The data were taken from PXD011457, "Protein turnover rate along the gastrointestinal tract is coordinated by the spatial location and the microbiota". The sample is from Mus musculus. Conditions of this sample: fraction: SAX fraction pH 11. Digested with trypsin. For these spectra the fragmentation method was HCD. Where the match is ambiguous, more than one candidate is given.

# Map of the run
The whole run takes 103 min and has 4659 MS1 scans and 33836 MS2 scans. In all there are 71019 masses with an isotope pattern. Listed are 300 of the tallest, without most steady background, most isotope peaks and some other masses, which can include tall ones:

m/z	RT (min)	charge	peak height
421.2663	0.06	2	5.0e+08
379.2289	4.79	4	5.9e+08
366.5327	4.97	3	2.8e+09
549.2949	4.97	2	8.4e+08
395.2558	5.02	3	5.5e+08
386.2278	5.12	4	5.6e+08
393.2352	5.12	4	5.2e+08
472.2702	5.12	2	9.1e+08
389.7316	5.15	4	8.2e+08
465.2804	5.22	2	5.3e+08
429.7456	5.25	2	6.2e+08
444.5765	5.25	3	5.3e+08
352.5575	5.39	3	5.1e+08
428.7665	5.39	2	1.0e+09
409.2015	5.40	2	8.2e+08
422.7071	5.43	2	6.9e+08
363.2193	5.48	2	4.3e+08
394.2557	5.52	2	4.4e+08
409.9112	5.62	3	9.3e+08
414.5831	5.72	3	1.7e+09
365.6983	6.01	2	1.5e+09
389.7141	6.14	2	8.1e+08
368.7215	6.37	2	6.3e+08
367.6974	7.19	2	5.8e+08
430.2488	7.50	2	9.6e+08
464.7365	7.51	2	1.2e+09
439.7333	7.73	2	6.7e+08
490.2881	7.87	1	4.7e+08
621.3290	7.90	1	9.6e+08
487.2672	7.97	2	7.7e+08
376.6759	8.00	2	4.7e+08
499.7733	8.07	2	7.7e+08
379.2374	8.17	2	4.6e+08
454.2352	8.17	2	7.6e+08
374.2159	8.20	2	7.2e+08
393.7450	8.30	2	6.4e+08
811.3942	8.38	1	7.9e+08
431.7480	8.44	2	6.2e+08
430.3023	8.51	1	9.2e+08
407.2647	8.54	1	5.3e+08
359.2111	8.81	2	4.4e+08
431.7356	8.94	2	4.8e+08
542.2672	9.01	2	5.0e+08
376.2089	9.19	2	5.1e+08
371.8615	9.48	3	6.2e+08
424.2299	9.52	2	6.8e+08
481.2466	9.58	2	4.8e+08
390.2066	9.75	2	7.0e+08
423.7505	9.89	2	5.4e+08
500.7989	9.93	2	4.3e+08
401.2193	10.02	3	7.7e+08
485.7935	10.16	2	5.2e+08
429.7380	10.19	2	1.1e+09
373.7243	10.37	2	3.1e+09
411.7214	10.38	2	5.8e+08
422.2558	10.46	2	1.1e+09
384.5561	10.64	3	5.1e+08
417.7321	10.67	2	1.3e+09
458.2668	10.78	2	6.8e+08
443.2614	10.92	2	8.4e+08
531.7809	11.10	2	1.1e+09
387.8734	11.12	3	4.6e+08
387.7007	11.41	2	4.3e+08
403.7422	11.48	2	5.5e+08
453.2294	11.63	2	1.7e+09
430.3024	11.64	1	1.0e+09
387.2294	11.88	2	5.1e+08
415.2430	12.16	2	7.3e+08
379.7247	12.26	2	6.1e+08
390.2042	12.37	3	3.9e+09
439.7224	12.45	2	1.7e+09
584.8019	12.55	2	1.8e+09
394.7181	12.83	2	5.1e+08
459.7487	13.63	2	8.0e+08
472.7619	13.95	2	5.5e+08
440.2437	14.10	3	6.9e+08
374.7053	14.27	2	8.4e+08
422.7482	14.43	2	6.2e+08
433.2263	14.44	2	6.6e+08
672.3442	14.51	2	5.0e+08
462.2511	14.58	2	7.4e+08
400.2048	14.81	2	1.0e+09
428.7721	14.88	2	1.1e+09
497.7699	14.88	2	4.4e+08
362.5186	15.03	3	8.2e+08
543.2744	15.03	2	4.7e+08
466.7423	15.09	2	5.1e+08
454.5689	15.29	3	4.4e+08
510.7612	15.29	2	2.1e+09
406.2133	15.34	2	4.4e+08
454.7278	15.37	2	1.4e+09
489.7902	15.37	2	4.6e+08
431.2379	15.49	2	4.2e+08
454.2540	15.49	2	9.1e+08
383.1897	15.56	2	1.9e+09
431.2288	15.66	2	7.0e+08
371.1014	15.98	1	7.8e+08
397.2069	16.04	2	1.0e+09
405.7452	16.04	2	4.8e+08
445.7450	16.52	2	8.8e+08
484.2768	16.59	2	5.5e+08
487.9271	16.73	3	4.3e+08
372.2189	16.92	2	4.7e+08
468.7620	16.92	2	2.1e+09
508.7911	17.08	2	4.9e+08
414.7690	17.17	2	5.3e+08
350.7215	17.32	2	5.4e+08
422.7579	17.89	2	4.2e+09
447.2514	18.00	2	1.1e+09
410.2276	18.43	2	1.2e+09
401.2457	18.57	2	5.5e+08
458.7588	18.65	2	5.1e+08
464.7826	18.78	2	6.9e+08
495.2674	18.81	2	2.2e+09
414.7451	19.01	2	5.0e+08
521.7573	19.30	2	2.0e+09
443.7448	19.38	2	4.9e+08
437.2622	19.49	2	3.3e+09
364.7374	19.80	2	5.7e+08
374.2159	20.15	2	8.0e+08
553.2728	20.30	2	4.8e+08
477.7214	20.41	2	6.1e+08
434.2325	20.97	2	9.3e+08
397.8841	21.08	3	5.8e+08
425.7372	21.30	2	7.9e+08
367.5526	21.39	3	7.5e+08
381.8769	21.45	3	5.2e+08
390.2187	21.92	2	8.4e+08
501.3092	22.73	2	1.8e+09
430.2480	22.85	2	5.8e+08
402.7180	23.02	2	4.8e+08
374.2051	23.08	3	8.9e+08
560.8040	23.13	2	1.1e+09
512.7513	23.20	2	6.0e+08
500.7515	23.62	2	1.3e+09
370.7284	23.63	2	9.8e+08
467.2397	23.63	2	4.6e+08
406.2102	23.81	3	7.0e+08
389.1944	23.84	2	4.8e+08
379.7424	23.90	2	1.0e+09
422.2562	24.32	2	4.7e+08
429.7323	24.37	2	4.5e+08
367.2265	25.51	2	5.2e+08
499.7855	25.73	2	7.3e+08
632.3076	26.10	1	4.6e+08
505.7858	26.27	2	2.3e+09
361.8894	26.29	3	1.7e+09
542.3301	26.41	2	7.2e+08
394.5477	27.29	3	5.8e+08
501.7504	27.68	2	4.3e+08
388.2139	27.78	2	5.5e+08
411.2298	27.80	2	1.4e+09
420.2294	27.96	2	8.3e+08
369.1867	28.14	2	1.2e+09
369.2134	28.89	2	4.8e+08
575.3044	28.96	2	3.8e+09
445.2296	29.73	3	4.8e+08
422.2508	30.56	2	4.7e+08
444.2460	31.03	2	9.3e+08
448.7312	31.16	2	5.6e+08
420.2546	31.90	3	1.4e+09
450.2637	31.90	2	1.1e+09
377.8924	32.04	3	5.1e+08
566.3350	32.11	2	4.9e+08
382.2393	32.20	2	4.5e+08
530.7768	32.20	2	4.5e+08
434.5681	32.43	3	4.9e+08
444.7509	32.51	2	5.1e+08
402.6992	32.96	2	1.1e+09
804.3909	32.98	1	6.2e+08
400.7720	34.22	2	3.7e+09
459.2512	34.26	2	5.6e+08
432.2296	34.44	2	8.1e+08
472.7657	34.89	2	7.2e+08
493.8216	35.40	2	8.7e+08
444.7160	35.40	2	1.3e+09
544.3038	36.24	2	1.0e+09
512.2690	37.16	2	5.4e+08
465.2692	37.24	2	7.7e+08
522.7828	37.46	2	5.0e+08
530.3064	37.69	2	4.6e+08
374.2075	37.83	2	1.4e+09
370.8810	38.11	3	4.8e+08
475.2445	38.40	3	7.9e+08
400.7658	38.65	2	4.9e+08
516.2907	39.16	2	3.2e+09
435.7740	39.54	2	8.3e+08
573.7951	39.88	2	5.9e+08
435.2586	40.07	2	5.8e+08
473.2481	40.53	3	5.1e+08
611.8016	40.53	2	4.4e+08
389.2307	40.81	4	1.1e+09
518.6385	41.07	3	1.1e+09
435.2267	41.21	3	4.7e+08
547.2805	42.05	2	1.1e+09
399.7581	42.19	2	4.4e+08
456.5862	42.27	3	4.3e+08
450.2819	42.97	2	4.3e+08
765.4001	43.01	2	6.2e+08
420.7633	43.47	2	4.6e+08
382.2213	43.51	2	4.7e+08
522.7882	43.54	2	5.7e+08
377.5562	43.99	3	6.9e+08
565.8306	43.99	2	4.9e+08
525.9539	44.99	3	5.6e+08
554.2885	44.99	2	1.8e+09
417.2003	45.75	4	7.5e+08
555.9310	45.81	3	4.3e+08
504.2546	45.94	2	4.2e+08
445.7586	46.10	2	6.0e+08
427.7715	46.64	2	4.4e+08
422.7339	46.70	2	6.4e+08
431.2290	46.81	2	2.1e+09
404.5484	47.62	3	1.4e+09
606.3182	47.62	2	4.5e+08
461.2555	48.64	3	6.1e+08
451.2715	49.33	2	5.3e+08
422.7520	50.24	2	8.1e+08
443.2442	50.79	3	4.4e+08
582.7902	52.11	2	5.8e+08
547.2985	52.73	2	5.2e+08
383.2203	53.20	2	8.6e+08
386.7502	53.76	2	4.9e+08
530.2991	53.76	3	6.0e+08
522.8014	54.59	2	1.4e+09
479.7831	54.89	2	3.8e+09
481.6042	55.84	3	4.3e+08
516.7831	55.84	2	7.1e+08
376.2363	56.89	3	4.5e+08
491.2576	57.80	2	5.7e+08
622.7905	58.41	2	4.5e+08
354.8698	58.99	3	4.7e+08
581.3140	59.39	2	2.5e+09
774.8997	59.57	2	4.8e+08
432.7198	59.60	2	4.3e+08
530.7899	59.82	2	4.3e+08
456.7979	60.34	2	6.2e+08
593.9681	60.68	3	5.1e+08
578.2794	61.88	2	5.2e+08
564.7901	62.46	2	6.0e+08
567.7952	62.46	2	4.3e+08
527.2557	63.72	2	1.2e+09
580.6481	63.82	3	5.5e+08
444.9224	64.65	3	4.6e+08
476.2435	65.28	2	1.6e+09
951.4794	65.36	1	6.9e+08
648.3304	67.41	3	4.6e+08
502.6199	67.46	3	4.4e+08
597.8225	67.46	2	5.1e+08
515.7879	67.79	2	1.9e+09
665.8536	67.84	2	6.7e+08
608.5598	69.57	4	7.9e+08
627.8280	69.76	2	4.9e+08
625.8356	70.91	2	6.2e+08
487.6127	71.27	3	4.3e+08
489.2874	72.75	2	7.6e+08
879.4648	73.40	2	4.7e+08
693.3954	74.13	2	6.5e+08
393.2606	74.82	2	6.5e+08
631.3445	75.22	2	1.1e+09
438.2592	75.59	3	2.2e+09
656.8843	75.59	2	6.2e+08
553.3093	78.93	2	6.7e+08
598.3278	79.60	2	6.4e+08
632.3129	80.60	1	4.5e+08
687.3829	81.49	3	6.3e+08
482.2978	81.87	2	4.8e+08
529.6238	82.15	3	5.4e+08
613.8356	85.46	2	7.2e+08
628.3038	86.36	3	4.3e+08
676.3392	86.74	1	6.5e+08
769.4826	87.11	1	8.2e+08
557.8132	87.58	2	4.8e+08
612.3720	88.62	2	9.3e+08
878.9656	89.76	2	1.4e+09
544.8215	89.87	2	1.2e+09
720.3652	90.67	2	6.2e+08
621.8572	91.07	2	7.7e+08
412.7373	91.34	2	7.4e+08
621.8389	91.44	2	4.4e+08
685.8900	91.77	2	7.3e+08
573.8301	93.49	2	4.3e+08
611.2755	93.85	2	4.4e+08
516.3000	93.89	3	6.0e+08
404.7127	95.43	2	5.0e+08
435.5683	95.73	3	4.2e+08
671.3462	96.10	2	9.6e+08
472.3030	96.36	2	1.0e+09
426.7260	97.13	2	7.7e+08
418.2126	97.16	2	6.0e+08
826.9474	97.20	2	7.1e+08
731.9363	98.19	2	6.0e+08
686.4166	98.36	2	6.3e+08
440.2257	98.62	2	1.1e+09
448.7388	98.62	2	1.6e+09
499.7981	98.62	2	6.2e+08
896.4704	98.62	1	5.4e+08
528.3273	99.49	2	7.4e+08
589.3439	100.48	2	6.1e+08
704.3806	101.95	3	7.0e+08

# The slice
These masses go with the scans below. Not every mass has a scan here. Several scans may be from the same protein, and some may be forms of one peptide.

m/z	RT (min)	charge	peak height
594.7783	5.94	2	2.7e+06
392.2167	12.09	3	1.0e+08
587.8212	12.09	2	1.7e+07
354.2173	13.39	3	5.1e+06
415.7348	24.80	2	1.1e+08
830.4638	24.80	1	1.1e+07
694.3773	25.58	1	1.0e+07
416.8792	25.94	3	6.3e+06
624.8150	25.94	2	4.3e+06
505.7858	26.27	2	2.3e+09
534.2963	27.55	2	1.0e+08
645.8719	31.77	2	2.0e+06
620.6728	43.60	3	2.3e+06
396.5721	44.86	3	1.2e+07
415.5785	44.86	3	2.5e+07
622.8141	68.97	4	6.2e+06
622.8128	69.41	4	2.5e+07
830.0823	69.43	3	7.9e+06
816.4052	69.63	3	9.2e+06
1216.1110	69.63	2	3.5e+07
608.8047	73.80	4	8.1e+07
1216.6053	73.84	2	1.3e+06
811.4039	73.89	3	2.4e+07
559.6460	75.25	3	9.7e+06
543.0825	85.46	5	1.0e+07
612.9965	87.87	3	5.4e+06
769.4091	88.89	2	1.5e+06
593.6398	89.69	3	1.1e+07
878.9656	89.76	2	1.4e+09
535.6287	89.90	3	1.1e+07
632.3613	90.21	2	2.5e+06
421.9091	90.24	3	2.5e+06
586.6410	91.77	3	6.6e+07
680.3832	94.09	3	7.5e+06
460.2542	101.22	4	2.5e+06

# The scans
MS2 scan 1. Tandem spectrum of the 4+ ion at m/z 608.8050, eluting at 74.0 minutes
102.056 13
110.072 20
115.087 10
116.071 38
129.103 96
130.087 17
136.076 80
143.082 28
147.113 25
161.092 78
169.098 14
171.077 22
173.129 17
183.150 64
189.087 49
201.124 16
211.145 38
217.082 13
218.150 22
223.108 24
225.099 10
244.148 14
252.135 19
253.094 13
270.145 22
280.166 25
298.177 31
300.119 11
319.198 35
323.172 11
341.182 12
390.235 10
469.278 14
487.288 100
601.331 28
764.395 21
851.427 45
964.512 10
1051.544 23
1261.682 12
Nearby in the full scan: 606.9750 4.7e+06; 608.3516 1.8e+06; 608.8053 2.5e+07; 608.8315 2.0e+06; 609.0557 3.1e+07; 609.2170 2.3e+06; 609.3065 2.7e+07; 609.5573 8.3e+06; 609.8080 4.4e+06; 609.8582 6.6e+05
Potential peptides:
- TSEAN(+0.98)HDSSLKPLSISYNPATAK (85%)
Source protein: Carbonic anhydrase 1 (Ca1, P13634)
Matched peaks: y1 (147.113); y2 (218.150); y3 (319.198); y4 (390.235); y5 (487.288); y5++ (244.148); y6 (601.331); y7 (764.395); y8 (851.427); y9 (964.512); y10 (1051.544); y12 (1261.682); b2 (189.087); y1-H2O (129.103); y1-NH3 (130.087); y2-NH3 (201.124); y5-H2O (469.278); b2-H2O (171.077); b3-H2O (300.119); a2 (161.092); int. PA (169.098); int. PL-CO (183.150); int. PL (211.145); int. SE (217.082); int. N(+0.98)H-CO (225.099); int. PAT-H2O (252.135); int. N(+0.98)H (253.094); int. PAT (270.145); int. PLS-H2O (280.166); int. PLS (298.177); int. PATA (341.182); imm(E) (102.056); imm(H) (110.072); imm(Y) (136.076)

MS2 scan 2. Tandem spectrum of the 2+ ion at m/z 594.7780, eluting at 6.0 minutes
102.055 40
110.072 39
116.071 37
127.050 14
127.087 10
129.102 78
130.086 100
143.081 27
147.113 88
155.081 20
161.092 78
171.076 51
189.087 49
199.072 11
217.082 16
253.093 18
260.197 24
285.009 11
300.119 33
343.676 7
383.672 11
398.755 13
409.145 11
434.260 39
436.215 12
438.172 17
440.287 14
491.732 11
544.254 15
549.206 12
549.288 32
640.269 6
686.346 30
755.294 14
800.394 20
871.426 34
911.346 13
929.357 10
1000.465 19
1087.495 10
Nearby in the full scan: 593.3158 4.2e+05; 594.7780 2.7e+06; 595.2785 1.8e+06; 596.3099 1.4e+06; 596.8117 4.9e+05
Potential peptides:
- TSEANHDSSLK (99%)
Source protein: Carbonic anhydrase 1 (Ca1, P13634)
Matched peaks: y1 (147.113); y2 (260.197); y4 (434.260); y5 (549.288); y6 (686.346); y6++ (343.676); y7 (800.394); y8 (871.426); y8++ (436.215); y9 (1000.465); y10 (1087.495); y10++ (544.254); b2 (189.087); b6 (640.269); b7 (755.294); b9 (929.357); y1-H2O (129.102); y1-NH3 (130.086); y9-H2O++ (491.732); b2-H2O (171.076); b3-H2O (300.119); b9-H2O (911.346); a2 (161.092); int. SE-H2O (199.072); int. SE (217.082); int. HD (253.093); int. ANHD (438.172); imm(E) (102.055); imm(H) (110.072)

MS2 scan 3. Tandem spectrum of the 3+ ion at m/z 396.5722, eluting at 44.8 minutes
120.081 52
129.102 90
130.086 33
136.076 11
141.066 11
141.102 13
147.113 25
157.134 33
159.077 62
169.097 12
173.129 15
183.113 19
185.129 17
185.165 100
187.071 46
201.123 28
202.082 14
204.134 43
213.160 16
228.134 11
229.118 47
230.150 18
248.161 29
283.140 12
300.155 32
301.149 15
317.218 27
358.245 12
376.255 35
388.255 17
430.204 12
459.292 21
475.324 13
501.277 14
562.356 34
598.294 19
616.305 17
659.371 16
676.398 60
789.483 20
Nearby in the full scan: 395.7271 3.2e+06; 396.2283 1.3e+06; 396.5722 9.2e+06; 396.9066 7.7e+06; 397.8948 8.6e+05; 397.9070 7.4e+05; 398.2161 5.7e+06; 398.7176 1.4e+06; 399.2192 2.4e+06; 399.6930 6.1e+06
Potential peptides:
- VLDALNSVKTK (99%)
Source protein: Carbonic anhydrase 1 (Ca1, P13634)
Matched peaks: y1 (147.113); y2 (248.161); y3 (376.255); y4 (475.324); y5 (562.356); y6 (676.398); y7 (789.483); b2 (213.160); y1-H2O (129.102); y1-NH3 (130.086); y2-H2O (230.150); y3-H2O (358.245); y6-NH3 (659.371); a2 (185.165); int. NSV-H2O (283.140); int. LDA (300.155); int. NSV (301.149)

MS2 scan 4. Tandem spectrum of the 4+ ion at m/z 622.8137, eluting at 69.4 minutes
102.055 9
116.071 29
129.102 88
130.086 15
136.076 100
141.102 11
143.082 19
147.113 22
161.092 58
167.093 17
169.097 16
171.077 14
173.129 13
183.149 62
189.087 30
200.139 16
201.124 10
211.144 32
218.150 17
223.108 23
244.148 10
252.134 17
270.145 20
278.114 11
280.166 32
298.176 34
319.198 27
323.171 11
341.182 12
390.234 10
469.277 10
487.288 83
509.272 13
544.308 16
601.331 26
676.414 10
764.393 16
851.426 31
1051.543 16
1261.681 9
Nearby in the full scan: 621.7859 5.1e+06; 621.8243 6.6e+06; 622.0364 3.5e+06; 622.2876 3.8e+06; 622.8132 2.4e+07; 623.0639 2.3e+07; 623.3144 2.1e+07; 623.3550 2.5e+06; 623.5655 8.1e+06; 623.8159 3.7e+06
Potential peptides:
- TSEANH(+57.02)DSSLKPLSISYNPATAK (30%)
- TSEANHDSSLK(+57.02)PLSISYNPATAK (20%)
- TSE(+57.02)ANHDSSLKPLSISYNPATAK (5%)
- TSEANHD(+57.02)SSLKPLSISYNPATAK (5%)
The peaks do not settle the modification site.
Source protein: Carbonic anhydrase 1 (Ca1, P13634), if the peptide is right
Matched peaks, assuming the first: y1 (147.113); y2 (218.150); y3 (319.198); y4 (390.234); y5 (487.288); y5++ (244.148); y6 (601.331); y7 (764.393); y8 (851.426); y10 (1051.543); y12 (1261.681); b2 (189.087); y1-H2O (129.102); y1-NH3 (130.086); y2-H2O (200.139); y2-NH3 (201.124); y5-H2O (469.277); b2-H2O (171.077); a2 (161.092); int. PA-CO (141.102); int. PA (169.097); int. PL-CO (183.149); int. PL (211.144); int. PAT-H2O (252.134); int. PAT (270.145); int. YN (278.114); int. PLS-H2O (280.166); int. PLS (298.176); int. PATA (341.182); imm(E) (102.055); imm(Y) (136.076)

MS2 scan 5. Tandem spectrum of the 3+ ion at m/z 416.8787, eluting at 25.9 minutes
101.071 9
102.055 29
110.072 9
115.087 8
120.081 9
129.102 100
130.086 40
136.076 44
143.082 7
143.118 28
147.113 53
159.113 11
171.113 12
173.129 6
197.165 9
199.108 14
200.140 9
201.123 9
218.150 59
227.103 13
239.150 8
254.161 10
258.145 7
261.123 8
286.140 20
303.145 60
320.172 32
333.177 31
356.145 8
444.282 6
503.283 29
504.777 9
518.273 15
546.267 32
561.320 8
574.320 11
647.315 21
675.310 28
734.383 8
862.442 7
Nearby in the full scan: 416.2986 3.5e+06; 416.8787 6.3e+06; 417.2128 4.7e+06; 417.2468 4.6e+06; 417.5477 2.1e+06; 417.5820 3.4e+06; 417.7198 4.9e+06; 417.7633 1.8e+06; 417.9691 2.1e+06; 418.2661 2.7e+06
Potential peptides:
- YRPEEAGIDAK (99%)
Source protein: Pleckstrin homology domain containing, family A member 5 (Plekha5, E9Q6H8)
Matched peaks: y1 (147.113); y2 (218.150); y3 (333.177); y5 (503.283); y6 (574.320); b2 (320.172); b4 (546.267); b5 (675.310); y1-H2O (129.102); y1-NH3 (130.086); y2-H2O (200.140); y2-NH3 (201.123); b2-NH3 (303.145); a4 (518.273); a5 (647.315); int. GI-CO (143.118); int. GI (171.113); int. PE-CO (199.108); int. PE (227.103); int. RP (254.161); int. GID (286.140); int. PEE (356.145); imm(E) (102.055); imm(Y) (136.076)

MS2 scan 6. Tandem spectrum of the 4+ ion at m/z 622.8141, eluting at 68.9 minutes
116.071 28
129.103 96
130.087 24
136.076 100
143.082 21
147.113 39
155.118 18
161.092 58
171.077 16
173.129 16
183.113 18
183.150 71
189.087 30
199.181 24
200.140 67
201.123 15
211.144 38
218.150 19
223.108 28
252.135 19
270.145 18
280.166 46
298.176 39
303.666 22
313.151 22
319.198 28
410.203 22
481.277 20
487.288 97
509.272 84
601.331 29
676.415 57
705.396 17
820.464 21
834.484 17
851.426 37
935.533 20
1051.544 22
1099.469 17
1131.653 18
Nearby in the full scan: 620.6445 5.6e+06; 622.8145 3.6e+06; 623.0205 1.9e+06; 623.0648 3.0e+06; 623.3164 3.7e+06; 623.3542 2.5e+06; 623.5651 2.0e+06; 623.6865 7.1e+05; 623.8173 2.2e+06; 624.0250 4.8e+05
Potential peptides:
- TSEANH(+57.02)DSSLKPLSISYNPATAK (20%)
- TSE(+57.02)ANHDSSLKPLSISYNPATAK (5%)
- TSEANHD(+57.02)SSLKPLSISYNPATAK (5%)
The peaks do not settle the modification site.
Source protein: Carbonic anhydrase 1 (Ca1, P13634), if the peptide is right
Matched peaks, assuming the first: y1 (147.113); y2 (218.150); y3 (319.198); y5 (487.288); y6 (601.331); y8 (851.426); y10 (1051.544); b2 (189.087); b10 (1099.469); y1-H2O (129.103); y1-NH3 (130.087); y2-H2O (200.140); y2-NH3 (201.123); b2-H2O (171.077); a2 (161.092); int. PAT-H2O (252.135); int. PAT (270.145); int. PLS-H2O (280.166); int. PLS (298.176); imm(Y) (136.076)

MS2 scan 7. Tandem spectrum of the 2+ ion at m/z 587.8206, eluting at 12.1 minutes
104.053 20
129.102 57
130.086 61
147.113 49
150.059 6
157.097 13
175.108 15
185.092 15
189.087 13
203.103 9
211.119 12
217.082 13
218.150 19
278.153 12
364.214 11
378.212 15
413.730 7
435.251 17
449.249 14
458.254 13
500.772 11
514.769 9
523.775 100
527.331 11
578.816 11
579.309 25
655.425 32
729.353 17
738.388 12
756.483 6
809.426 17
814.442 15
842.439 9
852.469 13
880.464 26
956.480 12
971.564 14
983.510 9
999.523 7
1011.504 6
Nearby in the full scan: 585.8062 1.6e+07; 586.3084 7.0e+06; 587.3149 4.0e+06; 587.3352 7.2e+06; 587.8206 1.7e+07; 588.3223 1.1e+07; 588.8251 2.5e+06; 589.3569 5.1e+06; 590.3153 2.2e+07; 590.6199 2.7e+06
Potential peptides:
- ARLREEAAMK (90%)
Source protein: Protein FAM162A (Fam162a, Q9D6U8)
Matched peaks: y1 (147.113); y2 (278.153); b6++ (378.212); b7++ (413.730); b8++ (449.249); b9++ (514.769); y1-H2O (129.102); y1-NH3 (130.086); b2-NH3 (211.119); b6-NH3 (738.388); b7-NH3 (809.426); b8-NH3 (880.464); b9-NH3 (1011.504); precursor-H2O++ (578.816); precursor-NH3++ (579.309); imm(M) (104.053)

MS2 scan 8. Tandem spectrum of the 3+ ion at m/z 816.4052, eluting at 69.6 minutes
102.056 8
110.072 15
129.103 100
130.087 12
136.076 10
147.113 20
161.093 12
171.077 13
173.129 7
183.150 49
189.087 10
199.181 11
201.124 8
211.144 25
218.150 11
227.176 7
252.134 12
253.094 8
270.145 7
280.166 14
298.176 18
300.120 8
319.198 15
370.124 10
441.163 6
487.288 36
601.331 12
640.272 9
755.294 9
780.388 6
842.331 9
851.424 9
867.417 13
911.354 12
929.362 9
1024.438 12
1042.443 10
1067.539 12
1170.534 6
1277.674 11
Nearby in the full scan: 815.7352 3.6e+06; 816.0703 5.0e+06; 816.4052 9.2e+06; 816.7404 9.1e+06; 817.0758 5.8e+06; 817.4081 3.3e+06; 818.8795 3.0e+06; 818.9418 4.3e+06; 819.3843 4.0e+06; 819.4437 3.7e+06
Potential peptides: unassigned

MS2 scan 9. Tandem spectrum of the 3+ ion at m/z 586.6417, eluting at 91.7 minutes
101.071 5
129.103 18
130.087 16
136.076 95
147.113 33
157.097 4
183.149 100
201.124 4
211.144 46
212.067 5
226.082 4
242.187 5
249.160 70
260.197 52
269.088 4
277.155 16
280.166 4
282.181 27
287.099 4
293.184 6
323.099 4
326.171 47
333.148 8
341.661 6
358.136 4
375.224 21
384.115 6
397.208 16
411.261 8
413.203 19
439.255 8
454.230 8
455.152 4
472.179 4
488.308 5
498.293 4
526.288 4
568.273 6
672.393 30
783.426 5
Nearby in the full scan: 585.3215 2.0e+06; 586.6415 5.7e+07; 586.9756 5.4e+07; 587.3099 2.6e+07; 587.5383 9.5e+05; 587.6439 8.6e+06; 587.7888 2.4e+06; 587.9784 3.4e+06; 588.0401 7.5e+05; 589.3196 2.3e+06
Potential peptides:
- LYPIAN(+0.98)GNNQSPIDIK (60%)
- LYPIANGNN(+0.98)QSPIDIK (10%)
- LYPIANGN(+0.98)NQSPIDIK (10%)
The peaks do not settle the modification site.
Source protein: Carbonic anhydrase 1 (Ca1, P13634)
Matched peaks, assuming the first: y1 (147.113); y2 (260.197); y3 (375.224); y4 (488.308); y5++ (293.184); y6 (672.393); b2 (277.155); y1-H2O (129.103); y1-NH3 (130.087); y2-H2O (242.187); y7-NH3 (783.426); a2 (249.160); int. PI-CO (183.149); int. PI (211.144); int. PIA (282.181); int. N(+0.98)GN (287.099); int. PID (326.171); int. AN(+0.98)GN (358.136); int. PIAN(+0.98) (397.208); int. SPID (413.203); int. PIDI (439.255); int. PIAN(+0.98)G (454.230); int. PIAN(+0.98)GN (568.273); imm(Q) (101.071); imm(Y) (136.076)

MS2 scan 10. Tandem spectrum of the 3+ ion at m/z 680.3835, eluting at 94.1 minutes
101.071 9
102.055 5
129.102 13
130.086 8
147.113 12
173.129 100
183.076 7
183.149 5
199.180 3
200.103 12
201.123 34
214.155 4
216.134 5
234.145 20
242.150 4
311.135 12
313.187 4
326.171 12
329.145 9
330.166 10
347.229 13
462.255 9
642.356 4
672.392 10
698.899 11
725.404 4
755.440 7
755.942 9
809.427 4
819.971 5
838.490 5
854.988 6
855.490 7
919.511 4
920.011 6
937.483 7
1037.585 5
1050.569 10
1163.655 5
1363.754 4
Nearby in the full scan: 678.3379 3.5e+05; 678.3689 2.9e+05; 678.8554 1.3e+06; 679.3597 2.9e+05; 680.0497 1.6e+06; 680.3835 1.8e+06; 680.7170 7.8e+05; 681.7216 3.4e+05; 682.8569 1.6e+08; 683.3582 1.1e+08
Potential peptides:
- SLEAQIIQARAGQPIDLSK at M+1 (98%)
Source protein: Coiled-coil and C2 domain-containing protein 1B (Cc2d1b, Q8BRN9)
Matched peaks: y1 (147.113); y2 (234.145); y3 (347.229); y4 (462.255); y6 (672.392); y13++ (698.899); y16++ (854.988); y17++ (919.511); b2 (201.123); b3 (330.166); y1-H2O (129.102); y1-NH3 (130.086); y2-H2O (216.134); b11-H2O (1163.655); a2 (173.129); int. AQ (200.103); int. QI-CO (214.155); int. QI (242.150); int. EAQ-H2O (311.135); int. AQI (313.187); int. PID (326.171); int. EAQ (329.145); imm(Q) (101.071); imm(E) (102.055); y16++ M+1 (855.490); y17++ M+1 (920.011)

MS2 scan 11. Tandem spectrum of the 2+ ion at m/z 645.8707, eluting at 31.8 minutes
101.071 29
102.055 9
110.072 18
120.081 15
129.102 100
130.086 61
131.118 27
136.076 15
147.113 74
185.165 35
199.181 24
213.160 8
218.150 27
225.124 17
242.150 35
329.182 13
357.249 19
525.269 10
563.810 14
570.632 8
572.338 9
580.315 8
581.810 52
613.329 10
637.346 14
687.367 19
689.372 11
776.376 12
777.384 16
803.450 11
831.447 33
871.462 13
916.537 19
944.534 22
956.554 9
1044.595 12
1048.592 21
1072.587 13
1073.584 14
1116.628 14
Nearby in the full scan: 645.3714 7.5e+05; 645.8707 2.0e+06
Potential peptides:
- LQYQRAALQAK at M+1 (99%)
Source protein: Coiled-coil and C2 domain-containing protein 1B (Cc2d1b, Q8BRN9)
Matched peaks: y1 (147.113); y2 (218.150); y9 (1048.592); b2 (242.150); b5 (689.372); b7 (831.447); b8 (944.534); b9 (1072.587); y1-H2O (129.102); y1-NH3 (130.086); y3-NH3 (329.182); y10-NH3++ (580.315); b2-NH3 (225.124); a7 (803.450); a8 (916.537); a9 (1044.595); imm(Q) (101.071); imm(Y) (136.076); b9 M+1 (1073.584)

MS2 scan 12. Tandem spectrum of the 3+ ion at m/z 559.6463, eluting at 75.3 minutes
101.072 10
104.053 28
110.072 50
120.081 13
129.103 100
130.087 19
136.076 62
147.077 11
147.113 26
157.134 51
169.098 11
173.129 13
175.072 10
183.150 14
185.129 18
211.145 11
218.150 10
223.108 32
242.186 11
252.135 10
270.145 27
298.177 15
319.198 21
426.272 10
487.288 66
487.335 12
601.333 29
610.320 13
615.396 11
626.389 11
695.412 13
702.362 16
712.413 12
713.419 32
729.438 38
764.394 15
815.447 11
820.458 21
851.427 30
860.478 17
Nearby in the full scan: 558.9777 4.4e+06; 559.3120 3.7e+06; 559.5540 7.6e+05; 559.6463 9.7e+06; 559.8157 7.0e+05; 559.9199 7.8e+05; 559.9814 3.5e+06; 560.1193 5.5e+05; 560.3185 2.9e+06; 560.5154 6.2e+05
Against scan 1, the neutral mass is about 755.27 Da lighter. The peaks in common include scan 1's y1, y2, y3, y5, y6, y7 and y8.
Potential peptides:
- SSLKPLSISYNPATAK (99%)
Source protein: Carbonic anhydrase 1 (Ca1, P13634)
Matched peaks: y1 (147.113); y2 (218.150); y3 (319.198); y5 (487.288); y6 (601.333); y7 (764.394); y8 (851.427); b2 (175.072); b6 (626.389); b7 (713.419); y1-H2O (129.103); y1-NH3 (130.087); b3-H2O (270.145); b7-H2O (695.412); a2 (147.077); int. PA (169.098); int. PL-CO (183.150); int. PL (211.145); int. LK (242.186); int. PLS (298.177); int. SLKP (426.272); imm(Y) (136.076)

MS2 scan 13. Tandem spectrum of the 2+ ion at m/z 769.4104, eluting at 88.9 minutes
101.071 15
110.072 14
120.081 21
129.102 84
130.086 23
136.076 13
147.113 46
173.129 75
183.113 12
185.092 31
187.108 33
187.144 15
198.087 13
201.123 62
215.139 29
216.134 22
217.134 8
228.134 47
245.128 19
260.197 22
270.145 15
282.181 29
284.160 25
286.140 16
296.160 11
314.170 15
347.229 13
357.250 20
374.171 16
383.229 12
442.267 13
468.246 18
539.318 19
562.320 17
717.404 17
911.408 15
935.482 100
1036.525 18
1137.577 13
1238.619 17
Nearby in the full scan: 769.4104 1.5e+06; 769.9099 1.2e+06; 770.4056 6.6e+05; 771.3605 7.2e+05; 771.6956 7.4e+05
Potential peptides:
- VSITTTPFENTSIK (99%)
Source protein: Microtubule-associated serine/threonine-protein kinase 4 (Mast4, Q811L6)
Matched peaks: y1 (147.113); y2 (260.197); y3 (347.229); y5 (562.320); y8 (935.482); y8++ (468.246); y9 (1036.525); y10 (1137.577); y11 (1238.619); b2 (187.108); y1-H2O (129.102); y1-NH3 (130.086); b3-H2O (282.181); b4-H2O (383.229); int. PFE (374.171); imm(F) (120.081)

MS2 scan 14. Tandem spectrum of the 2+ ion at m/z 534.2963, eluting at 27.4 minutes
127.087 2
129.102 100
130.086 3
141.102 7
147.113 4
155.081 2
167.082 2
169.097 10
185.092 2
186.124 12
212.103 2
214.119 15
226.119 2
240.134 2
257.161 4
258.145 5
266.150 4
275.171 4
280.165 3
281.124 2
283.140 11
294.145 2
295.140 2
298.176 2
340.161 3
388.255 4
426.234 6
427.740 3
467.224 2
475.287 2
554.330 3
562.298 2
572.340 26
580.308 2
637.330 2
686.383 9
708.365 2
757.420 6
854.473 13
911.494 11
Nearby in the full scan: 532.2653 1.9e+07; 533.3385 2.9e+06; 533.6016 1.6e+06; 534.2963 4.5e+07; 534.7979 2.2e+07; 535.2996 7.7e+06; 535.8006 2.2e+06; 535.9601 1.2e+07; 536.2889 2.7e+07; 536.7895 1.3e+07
Potential peptides:
- (+57.02)-VGPANPSLQK (85%)
Source protein: Carbonic anhydrase 1 (Ca1, P13634)
Matched peaks: y1 (147.113); y2 (275.171); y3 (388.255); y4 (475.287); y5 (572.340); y6 (686.383); y7 (757.420); y8 (854.473); y8++ (427.740); y9 (911.494); b2 (214.119); y1-NH3 (130.086); y2-H2O (257.161); y2-NH3 (258.145); y5-H2O (554.330); a1 (129.102); a2 (186.124); int. GP-CO (127.087); int. PA-CO (141.102); int. GP (155.081); int. PS-H2O (167.082); int. PA (169.097); int. PS (185.092); int. NP (212.103); int. GPA (226.119); int. PSL-H2O (280.165); int. PAN (283.140); int. PSL (298.176); int. GPAN (340.161); int. PSLQ (426.234); int. PANPS (467.224); int. PANPSL (580.308)

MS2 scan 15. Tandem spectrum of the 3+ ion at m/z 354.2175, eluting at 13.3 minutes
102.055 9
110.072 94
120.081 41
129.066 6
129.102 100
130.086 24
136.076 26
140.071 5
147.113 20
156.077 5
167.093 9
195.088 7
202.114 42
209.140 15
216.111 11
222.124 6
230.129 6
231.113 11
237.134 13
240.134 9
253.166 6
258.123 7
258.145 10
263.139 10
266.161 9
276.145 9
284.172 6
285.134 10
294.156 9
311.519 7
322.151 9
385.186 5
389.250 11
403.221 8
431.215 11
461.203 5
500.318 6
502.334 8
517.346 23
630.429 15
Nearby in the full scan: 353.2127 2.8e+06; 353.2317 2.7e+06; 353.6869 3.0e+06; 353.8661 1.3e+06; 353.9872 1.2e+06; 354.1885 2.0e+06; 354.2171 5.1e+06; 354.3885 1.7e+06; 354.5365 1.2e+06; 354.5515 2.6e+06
Potential peptides:
- HVGHLLRTK (99%)
Source protein: Glutathione synthetase (Gss, P51855)
Matched peaks: y1 (147.113); y4 (517.346); y5 (630.429); b2 (237.134); b3 (294.156); b4 (431.215); b4++ (216.111); y1-H2O (129.102); y1-NH3 (130.086); y4-NH3 (500.318); b3-H2O (276.145); a2 (209.140); a3 (266.161); a4 (403.221); int. GH-CO (167.093); int. GH (195.088); imm(H) (110.072)

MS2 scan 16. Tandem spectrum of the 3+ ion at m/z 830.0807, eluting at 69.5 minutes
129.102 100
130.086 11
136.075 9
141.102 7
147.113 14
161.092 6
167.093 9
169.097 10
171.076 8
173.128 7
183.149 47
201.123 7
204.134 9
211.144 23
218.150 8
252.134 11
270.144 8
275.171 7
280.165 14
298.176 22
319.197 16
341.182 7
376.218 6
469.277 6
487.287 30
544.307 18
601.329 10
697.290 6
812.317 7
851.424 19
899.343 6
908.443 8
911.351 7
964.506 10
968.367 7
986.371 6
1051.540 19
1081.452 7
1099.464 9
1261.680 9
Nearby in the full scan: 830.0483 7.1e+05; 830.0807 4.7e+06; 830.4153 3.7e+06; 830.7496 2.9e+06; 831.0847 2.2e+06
Against scan 1, the neutral mass is about 56.03 Da heavier. Recurring here: scan 1's y2, y3, y5, y6, y8, y9, y10 and y12.
Potential peptides:
- (+57.02)-TSEANHDSSLKPLSISYNPATAK (60%)
- TSEANH(+57.02)DSSLKPLSISYNPATAK (10%)
The peaks do not settle the modification site.
Source protein: Carbonic anhydrase 1 (Ca1, P13634), if the peptide is right
Matched peaks, assuming the first: y1 (147.113); y2 (218.150); y3 (319.197); y5 (487.287); y6 (601.329); y8 (851.424); y9 (964.506); y10 (1051.540); y12 (1261.680); b6 (697.290); b7 (812.317); b8 (899.343); b9 (986.371); b10 (1099.464); y1-H2O (129.102); y1-NH3 (130.086); y2-NH3 (201.123); y5-H2O (469.277); b9-H2O (968.367); b10-H2O (1081.452); int. PAT-H2O (252.134); int. PAT (270.144); int. PLS-H2O (280.165); int. PLS (298.176); int. PATA (341.182); imm(Y) (136.075)

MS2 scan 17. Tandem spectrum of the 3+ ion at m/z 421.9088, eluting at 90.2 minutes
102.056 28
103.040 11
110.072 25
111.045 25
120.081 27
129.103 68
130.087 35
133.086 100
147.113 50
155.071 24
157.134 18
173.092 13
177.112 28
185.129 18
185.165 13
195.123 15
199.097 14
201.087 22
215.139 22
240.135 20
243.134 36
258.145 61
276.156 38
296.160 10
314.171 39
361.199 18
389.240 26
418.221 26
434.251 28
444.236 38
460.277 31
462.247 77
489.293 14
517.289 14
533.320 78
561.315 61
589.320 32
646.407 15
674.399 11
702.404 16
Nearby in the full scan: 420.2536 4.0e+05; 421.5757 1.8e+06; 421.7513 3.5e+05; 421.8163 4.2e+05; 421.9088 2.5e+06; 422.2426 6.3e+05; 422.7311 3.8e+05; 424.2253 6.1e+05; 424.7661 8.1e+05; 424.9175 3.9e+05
Potential peptides:
- RFGTVLEALEK at M+1 (99%)
Source protein: Coiled-coil and C2 domain-containing protein 1B (Cc2d1b, Q8BRN9)
Matched peaks: y1 (147.113); y2 (276.156); y3 (389.240); y3++ (195.123); y4 (460.277); y5 (589.320); y6 (702.404); b3 (361.199); b4 (462.247); b5 (561.315); b6 (674.399); y1-H2O (129.103); y1-NH3 (130.087); y2-H2O (258.145); b4-H2O (444.236); a4 (434.251); a5 (533.320); a6 (646.407); int. AL-CO (157.134); int. EA-CO (173.092); int. AL (185.129); int. EA (201.087); int. LE-CO (215.139); int. LE (243.134); int. LEA-H2O (296.160); int. LEA (314.171); imm(E) (102.056); imm(F) (120.081)

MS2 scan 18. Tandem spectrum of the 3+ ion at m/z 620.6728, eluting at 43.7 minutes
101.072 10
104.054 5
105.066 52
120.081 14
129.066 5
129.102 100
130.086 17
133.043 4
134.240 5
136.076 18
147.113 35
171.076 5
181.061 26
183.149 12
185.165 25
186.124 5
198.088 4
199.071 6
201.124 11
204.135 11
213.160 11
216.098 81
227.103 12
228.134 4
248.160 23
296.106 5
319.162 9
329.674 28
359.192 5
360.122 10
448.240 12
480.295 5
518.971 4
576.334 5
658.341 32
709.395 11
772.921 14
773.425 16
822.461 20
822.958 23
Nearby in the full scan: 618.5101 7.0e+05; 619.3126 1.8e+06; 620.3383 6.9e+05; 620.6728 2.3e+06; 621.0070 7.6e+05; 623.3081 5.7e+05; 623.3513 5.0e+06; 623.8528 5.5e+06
Potential peptides:
- SQVQEVRQLSQKAETK at M+1 (90%)
Source protein: Diablo IAP-binding mitochondrial protein (Diablo, Q9JIQ3)
Matched peaks: y1 (147.113); y2 (248.160); y4 (448.240); y5 (576.334); y13++ (772.921); y14++ (822.461); b2 (216.098); y1-H2O (129.102); y1-NH3 (130.086); y3-H2O (359.192); b2-H2O (198.088); b2-NH3 (199.071); imm(Q) (101.072); y13++ M+1 (773.425); y14++ M+1 (822.958)

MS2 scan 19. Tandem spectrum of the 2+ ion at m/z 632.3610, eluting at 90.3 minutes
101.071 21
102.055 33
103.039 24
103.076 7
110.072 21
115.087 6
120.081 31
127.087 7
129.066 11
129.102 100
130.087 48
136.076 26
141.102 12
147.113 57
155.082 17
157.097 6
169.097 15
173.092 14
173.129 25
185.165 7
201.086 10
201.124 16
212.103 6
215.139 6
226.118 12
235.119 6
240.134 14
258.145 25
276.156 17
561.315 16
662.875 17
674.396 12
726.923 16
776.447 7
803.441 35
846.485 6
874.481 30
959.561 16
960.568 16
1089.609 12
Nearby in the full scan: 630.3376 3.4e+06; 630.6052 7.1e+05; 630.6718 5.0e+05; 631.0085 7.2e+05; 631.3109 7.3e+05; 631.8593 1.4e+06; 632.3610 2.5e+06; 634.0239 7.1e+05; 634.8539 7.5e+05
Potential peptides:
- RFGTVLEALEK at M+1 (99%)
Source protein: Coiled-coil and C2 domain-containing protein 1B (Cc2d1b, Q8BRN9)
Matched peaks: y1 (147.113); y2 (276.156); b5 (561.315); b6 (674.396); b7 (803.441); b8 (874.481); y1-H2O (129.102); y1-NH3 (130.087); y2-H2O (258.145); a8 (846.485); imm(E) (102.055); imm(F) (120.081)

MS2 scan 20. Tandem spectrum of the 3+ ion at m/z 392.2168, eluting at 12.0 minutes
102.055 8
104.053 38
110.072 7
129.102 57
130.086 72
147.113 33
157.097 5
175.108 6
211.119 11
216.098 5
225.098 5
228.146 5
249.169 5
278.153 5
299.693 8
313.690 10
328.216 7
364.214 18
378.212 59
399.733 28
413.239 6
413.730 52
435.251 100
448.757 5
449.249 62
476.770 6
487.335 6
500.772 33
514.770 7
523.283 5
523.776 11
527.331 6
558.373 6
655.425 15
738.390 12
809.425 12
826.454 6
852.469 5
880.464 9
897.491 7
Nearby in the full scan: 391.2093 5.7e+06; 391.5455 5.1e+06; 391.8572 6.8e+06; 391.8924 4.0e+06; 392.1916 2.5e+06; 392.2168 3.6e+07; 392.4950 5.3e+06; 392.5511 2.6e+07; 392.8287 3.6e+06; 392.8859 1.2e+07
Same neutral mass as scan 7, at another charge and at about the same time. The peaks in common include scan 7's b6++, b7++, b8++, b9++, y1 and y2.
Potential peptides:
- ARLREEAAMK (99%)
Source protein: Protein FAM162A (Fam162a, Q9D6U8)
Matched peaks: y1 (147.113); y2 (278.153); b2 (228.146); b4++ (249.169); b5++ (313.690); b6++ (378.212); b7 (826.454); b7++ (413.730); b8 (897.491); b8++ (449.249); b9++ (514.770); y1-H2O (129.102); y1-NH3 (130.086); b2-NH3 (211.119); b6-NH3 (738.390); b7-NH3 (809.425); b8-NH3 (880.464); imm(E) (102.055); imm(M) (104.053)

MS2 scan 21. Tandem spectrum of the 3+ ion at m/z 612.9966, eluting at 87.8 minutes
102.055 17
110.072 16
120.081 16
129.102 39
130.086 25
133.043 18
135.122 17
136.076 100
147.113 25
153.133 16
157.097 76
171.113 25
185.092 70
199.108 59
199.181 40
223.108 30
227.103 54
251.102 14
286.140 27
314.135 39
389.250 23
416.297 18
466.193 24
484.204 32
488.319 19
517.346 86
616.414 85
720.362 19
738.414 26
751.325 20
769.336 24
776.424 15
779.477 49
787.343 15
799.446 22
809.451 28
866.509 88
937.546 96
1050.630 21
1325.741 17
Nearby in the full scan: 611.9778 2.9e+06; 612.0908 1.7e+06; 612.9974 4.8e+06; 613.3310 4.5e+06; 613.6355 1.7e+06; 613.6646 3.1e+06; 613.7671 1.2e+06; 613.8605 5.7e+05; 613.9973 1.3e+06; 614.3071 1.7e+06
Potential peptides:
- SPTPESSTIASYVTLRK (99%)
Source protein: Pleckstrin homology domain containing, family A member 5 (Plekha5, E9Q6H8)
Matched peaks: y1 (147.113); y3 (416.297); y4 (517.346); y5 (616.414); y6 (779.477); y7 (866.509); y8 (937.546); y9 (1050.630); y12 (1325.741); y14++ (776.424); b2 (185.092); b3 (286.140); b8 (787.343); y1-H2O (129.102); y1-NH3 (130.086); b8-H2O (769.336); a2 (157.097); int. PT-CO (171.113); int. PT (199.108); int. SY-CO (223.108); int. PE (227.103); int. SY (251.102); int. PES (314.135); imm(E) (102.055); imm(Y) (136.076)

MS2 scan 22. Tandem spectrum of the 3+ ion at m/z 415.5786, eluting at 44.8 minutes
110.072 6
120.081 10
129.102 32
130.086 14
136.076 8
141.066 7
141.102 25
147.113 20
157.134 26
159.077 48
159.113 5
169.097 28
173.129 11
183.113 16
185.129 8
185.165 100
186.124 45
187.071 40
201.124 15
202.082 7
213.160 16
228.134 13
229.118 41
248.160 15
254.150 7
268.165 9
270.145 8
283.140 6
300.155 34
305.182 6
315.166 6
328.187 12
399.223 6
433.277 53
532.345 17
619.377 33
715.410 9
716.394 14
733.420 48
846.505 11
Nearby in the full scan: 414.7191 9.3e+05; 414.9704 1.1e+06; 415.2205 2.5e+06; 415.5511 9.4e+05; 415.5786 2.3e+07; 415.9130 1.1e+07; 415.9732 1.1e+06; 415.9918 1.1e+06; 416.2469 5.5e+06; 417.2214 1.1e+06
Relative to scan 3, this peptide measures about 57.02 Da heavier. Shared peaks include scan 3's b2, y1 and y2. Moved by the same mass: scan 3's y3 to 433.277, y4 to 532.345, y5 to 619.377, y6 to 733.420, y7 to 846.505.
Potential peptides:
- VLDALNSVK(+57.02)TK (75%)
Source protein: Carbonic anhydrase 1 (Ca1, P13634), if the peptide is right
Matched peaks: y1 (147.113); y2 (248.160); y3 (433.277); y4 (532.345); y5 (619.377); y6 (733.420); y7 (846.505); b2 (213.160); b3 (328.187); b4 (399.223); y1-H2O (129.102); y1-NH3 (130.086); y6-H2O (715.410); y6-NH3 (716.394); a2 (185.165); int. AL-CO (157.134); int. DA-CO (159.077); int. AL (185.129); int. DA (187.071); int. LD-CO (201.124); int. NS (202.082); int. LN (228.134); int. LD (229.118); int. LDA (300.155); int. LNS (315.166)

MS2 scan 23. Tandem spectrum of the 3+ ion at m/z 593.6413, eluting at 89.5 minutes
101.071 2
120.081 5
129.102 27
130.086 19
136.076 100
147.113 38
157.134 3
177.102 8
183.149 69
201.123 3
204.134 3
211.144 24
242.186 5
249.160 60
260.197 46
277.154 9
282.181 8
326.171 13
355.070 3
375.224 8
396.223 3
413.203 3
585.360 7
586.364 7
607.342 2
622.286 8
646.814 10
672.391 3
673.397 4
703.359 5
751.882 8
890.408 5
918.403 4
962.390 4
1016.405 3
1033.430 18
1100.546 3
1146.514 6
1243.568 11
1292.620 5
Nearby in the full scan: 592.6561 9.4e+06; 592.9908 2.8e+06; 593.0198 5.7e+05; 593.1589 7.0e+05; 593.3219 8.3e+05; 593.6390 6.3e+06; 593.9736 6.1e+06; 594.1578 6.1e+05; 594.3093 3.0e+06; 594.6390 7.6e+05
Potential peptides: no confident match

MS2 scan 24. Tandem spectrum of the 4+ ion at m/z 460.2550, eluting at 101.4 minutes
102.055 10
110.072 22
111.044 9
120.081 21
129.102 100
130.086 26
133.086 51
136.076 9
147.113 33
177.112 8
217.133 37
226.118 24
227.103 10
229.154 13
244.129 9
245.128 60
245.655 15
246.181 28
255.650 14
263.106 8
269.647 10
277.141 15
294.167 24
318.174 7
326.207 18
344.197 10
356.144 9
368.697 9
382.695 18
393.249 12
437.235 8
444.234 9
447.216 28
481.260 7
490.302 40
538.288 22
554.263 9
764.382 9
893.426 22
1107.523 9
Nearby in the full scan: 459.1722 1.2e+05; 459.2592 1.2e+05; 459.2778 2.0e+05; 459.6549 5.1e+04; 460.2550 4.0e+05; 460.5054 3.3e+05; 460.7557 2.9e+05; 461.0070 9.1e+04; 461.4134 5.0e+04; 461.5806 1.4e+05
Potential peptides:
- HRPFPEEVDKIPFVK (99%)
Source protein: Ral GTPase-activating protein subunit beta (Ralgapb, Q8BQZ4)
Matched peaks: y1 (147.113); y2 (246.181); y3 (393.249); y4 (490.302); y4++ (245.655); b2 (294.167); b4 (538.288); b4++ (269.647); b5++ (318.174); b6 (764.382); b6++ (382.695); b7 (893.426); b7++ (447.216); b9 (1107.523); b9++ (554.263); y1-H2O (129.102); y1-NH3 (130.086); y2-NH3 (229.154); b2-NH3 (277.141); int. PF-CO (217.133); int. PE (227.103); int. DK (244.129); int. PF (245.128); int. PFV (344.197); int. PEE (356.144); imm(E) (102.055); imm(H) (110.072); imm(F) (120.081)

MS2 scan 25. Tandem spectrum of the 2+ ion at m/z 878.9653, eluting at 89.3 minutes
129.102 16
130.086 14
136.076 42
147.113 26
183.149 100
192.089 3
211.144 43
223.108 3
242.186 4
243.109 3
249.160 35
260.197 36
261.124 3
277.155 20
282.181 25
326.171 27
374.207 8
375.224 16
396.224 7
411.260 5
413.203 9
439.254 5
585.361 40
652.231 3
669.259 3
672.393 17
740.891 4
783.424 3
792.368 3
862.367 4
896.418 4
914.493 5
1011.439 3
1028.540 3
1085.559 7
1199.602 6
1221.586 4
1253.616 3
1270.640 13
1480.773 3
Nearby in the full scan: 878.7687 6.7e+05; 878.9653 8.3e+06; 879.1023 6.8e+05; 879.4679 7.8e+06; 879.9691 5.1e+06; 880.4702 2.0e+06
Potential peptides:
- LYPIANGNNQSPIDIK (99%)
Source protein: Carbonic anhydrase 1 (Ca1, P13634)
Matched peaks: y1 (147.113); y2 (260.197); y3 (375.224); y5 (585.361); y6 (672.393); y8 (914.493); y9 (1028.540); y11 (1199.602); y12 (1270.640); y14 (1480.773); y14++ (740.891); b2 (277.155); b3 (374.207); y1-H2O (129.102); y1-NH3 (130.086); y2-H2O (242.186); y7-NH3 (783.424); y12-NH3 (1253.616); a2 (249.160); int. PI-CO (183.149); int. PI (211.144); int. NQ (243.109); int. YP (261.124); int. PIA (282.181); int. PID (326.171); int. PIAN (396.224); int. SPID (413.203); int. PIDI (439.254); imm(Y) (136.076)

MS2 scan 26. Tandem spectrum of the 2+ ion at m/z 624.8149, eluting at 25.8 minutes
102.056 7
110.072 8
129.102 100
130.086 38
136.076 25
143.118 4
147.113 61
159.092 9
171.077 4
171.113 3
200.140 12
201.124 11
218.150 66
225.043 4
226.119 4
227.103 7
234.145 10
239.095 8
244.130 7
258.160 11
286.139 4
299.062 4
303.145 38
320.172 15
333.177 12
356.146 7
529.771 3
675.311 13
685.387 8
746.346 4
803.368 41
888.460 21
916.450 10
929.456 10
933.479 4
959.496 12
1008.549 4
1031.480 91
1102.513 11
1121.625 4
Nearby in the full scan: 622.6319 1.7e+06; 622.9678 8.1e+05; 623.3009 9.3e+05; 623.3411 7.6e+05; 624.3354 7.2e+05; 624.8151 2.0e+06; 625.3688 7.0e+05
Same neutral mass as scan 5, at another charge and at about the same time. The peaks in common include scan 5's b2, b5, y1, y2 and y3.
Potential peptides:
- YRPEEAGIDAK (99%)
Source protein: Pleckstrin homology domain containing, family A member 5 (Plekha5, E9Q6H8)
Matched peaks: y1 (147.113); y2 (218.150); y3 (333.177); y9 (929.456); b2 (320.172); b5 (675.311); b6 (746.346); b7 (803.368); b8 (916.450); b9 (1031.480); b10 (1102.513); y1-H2O (129.102); y1-NH3 (130.086); y2-H2O (200.140); y2-NH3 (201.124); b2-NH3 (303.145); a8 (888.460); int. GI-CO (143.118); int. GI (171.113); int. PE (227.103); int. GID (286.139); int. PEE (356.146); imm(E) (102.056); imm(Y) (136.076)

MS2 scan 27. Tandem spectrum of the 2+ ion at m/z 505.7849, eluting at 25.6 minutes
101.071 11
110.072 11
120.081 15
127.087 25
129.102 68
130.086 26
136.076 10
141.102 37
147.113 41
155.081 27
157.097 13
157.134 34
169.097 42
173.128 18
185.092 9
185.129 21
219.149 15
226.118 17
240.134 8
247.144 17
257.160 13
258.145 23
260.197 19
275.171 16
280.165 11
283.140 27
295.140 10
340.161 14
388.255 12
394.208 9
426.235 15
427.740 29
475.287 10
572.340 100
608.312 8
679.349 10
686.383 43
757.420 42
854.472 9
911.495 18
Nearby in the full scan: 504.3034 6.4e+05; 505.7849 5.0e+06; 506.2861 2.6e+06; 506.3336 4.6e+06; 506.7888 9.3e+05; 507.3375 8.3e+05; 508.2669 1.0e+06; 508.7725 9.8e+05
Against scan 14, this peptide measures about 57.02 Da lighter. The peaks in common include that scan's y3, y4, y5, y6, y7, y8, y8++ and y9. Moved by the same mass: scan 14's b2 to 157.097.
Potential peptides:
- VGPANPSLQK (99%)
Source protein: Carbonic anhydrase 1 (Ca1, P13634)
Matched peaks: y1 (147.113); y2 (275.171); y3 (388.255); y4 (475.287); y5 (572.340); y6 (686.383); y7 (757.420); y8 (854.472); y8++ (427.740); y9 (911.495); b2 (157.097); y1-NH3 (130.086); y2-H2O (257.160); y2-NH3 (258.145); a2 (129.102); int. GP-CO (127.087); int. PA-CO (141.102); int. GP (155.081); int. PA (169.097); int. PS (185.092); int. GPA (226.118); int. PAN (283.140); int. GPAN (340.161); int. PSLQ (426.235); imm(Q) (101.071)

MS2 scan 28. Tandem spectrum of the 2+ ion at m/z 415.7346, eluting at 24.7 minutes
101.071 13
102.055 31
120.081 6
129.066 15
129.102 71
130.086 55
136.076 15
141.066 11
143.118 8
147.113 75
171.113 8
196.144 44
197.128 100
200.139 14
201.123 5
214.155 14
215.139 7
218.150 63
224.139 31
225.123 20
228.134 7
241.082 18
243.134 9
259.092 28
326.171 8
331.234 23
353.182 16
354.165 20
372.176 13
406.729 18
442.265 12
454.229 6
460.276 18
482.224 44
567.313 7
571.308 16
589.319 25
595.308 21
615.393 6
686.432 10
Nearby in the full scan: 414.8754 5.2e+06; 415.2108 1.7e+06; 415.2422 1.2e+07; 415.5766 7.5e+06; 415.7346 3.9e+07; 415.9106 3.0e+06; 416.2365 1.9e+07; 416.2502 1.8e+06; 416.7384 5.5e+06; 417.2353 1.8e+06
Potential peptides:
- QLEELAK (99%)
Source protein: Glutathione synthetase (Gss, P51855)
Matched peaks: y1 (147.113); y2 (218.150); y3 (331.234); y4 (460.276); y5 (589.319); y1-H2O (129.102); y1-NH3 (130.086); y2-H2O (200.139); y2-NH3 (201.123); y4-H2O (442.265); y5-H2O (571.308); b2-H2O (224.139); b2-NH3 (225.123); b3-H2O (353.182); b3-NH3 (354.165); b4-H2O (482.224); b5-H2O (595.308); a1 (101.071); a2 (214.155); precursor-H2O++ (406.729); int. LE-CO (215.139); int. EE-H2O (241.082); int. LE (243.134); int. EE (259.092); int. LEE (372.176); imm(E) (102.055)

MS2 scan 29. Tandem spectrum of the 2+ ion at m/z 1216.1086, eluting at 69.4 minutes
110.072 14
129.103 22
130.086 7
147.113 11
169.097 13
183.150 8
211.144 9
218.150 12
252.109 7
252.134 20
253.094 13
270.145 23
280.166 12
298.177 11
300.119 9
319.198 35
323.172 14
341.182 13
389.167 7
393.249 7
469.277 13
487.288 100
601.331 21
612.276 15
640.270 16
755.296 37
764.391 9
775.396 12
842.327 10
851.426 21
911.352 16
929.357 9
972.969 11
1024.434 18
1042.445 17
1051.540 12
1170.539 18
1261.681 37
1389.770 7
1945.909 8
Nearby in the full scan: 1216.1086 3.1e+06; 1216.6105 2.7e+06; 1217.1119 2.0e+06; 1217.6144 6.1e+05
Compared with scan 1, this peptide measures about 0.99 Da lighter. Shared peaks include scan 1's y2, y3, y5, y6, y7, y8, y10 and y12.
Potential peptides:
- TSEANHDSSLKPLSISYNPATAK (99%)
Source protein: Carbonic anhydrase 1 (Ca1, P13634)
Matched peaks: y1 (147.113); y2 (218.150); y3 (319.198); y5 (487.288); y6 (601.331); y7 (764.391); y8 (851.426); y10 (1051.540); y12 (1261.681); y13 (1389.770); b4 (389.167); b6 (640.270); b7 (755.296); b8 (842.327); b9 (929.357); b10 (1042.445); b11 (1170.539); b18++ (972.969); y1-H2O (129.103); y1-NH3 (130.086); y5-H2O (469.277); b3-H2O (300.119); b9-H2O (911.352); b10-H2O (1024.434); a6 (612.276); int. PA (169.097); int. PL-CO (183.150); int. PL (211.144); int. NH (252.109); int. PAT-H2O (252.134); int. HD (253.094); int. PAT (270.145); int. PLS-H2O (280.166); int. PLS (298.177); int. PATA (341.182); imm(H) (110.072)

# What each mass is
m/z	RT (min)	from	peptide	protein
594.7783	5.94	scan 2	TSEANHDSSLK	Ca1
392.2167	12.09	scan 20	ARLREEAAMK	Fam162a
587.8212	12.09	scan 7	ARLREEAAMK	Fam162a
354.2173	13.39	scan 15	HVGHLLRTK	Gss
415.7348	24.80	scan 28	QLEELAK	Gss
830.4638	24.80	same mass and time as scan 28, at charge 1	QLEELAK	Gss
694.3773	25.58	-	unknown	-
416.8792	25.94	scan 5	YRPEEAGIDAK	Plekha5
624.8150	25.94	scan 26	YRPEEAGIDAK	Plekha5
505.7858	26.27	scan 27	VGPANPSLQK	Ca1
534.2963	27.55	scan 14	(+57.02)-VGPANPSLQK	Ca1
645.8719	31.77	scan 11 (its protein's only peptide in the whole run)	LQYQRAALQAK at M+1	Cc2d1b (rests on one peptide)
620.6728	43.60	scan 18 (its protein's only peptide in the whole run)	SQVQEVRQLSQKAETK at M+1	Diablo (rests on one peptide)
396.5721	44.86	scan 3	VLDALNSVKTK	Ca1
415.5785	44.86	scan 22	VLDALNSVK(+57.02)TK (uncertain)	Ca1, if the peptide is right
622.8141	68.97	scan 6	TSEANH(+57.02)DSSLKPLSISYNPATAK (only a guess)	Ca1, if the peptide is right
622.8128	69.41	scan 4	TSEANH(+57.02)DSSLKPLSISYNPATAK (only a guess)	Ca1, if the peptide is right
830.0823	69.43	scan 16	(+57.02)-TSEANHDSSLKPLSISYNPATAK (uncertain)	Ca1, if the peptide is right
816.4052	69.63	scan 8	unknown	-
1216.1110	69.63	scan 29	TSEANHDSSLKPLSISYNPATAK	Ca1
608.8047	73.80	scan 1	TSEAN(+0.98)HDSSLKPLSISYNPATAK	Ca1
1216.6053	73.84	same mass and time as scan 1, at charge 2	TSEAN(+0.98)HDSSLKPLSISYNPATAK	Ca1
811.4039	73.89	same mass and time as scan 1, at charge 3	TSEAN(+0.98)HDSSLKPLSISYNPATAK	Ca1
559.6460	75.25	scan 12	SSLKPLSISYNPATAK	Ca1
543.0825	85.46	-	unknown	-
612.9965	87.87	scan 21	SPTPESSTIASYVTLRK	Plekha5
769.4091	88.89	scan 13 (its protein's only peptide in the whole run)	VSITTTPFENTSIK	Mast4 (rests on one peptide)
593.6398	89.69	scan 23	unknown	-
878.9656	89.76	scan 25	LYPIANGNNQSPIDIK	Ca1
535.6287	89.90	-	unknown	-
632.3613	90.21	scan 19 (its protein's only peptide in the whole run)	RFGTVLEALEK at M+1	Cc2d1b (rests on one peptide)
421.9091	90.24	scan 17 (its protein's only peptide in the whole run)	RFGTVLEALEK at M+1	Cc2d1b (rests on one peptide)
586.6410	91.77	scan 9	LYPIAN(+0.98)GNNQSPIDIK (site uncertain)	Ca1
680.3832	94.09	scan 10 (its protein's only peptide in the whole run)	SLEAQIIQARAGQPIDLSK at M+1	Cc2d1b (rests on one peptide)
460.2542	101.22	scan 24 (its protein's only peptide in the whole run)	HRPFPEEVDKIPFVK	Ralgapb (rests on one peptide)

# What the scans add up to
- Scans 1, 2, 3, 9, 12, 14, 25, 27 and 29: 6 peptides of Carbonic anhydrase 1 (Ca1, P13634). These scans cover residues 20-58 and 151-171 of its 261 residues. Scans 4, 6, 16 and 22 may belong here too.
- Scans 5, 21 and 26: 2 peptides of Pleckstrin homology domain containing, family A member 5 (Plekha5, E9Q6H8). These scans cover residues 731-741 and 1020-1036 of its 1269 residues.
- Scans 10, 11, 17 and 19: 3 peptides of Coiled-coil and C2 domain-containing protein 1B (Cc2d1b, Q8BRN9). These scans cover residues 312-322, 535-545 and 562-580 of its 848 residues.
- Scans 15 and 28: 2 peptides of Glutathione synthetase (Gss, P51855). These scans cover residues 14-20 and 444-452 of its 474 residues.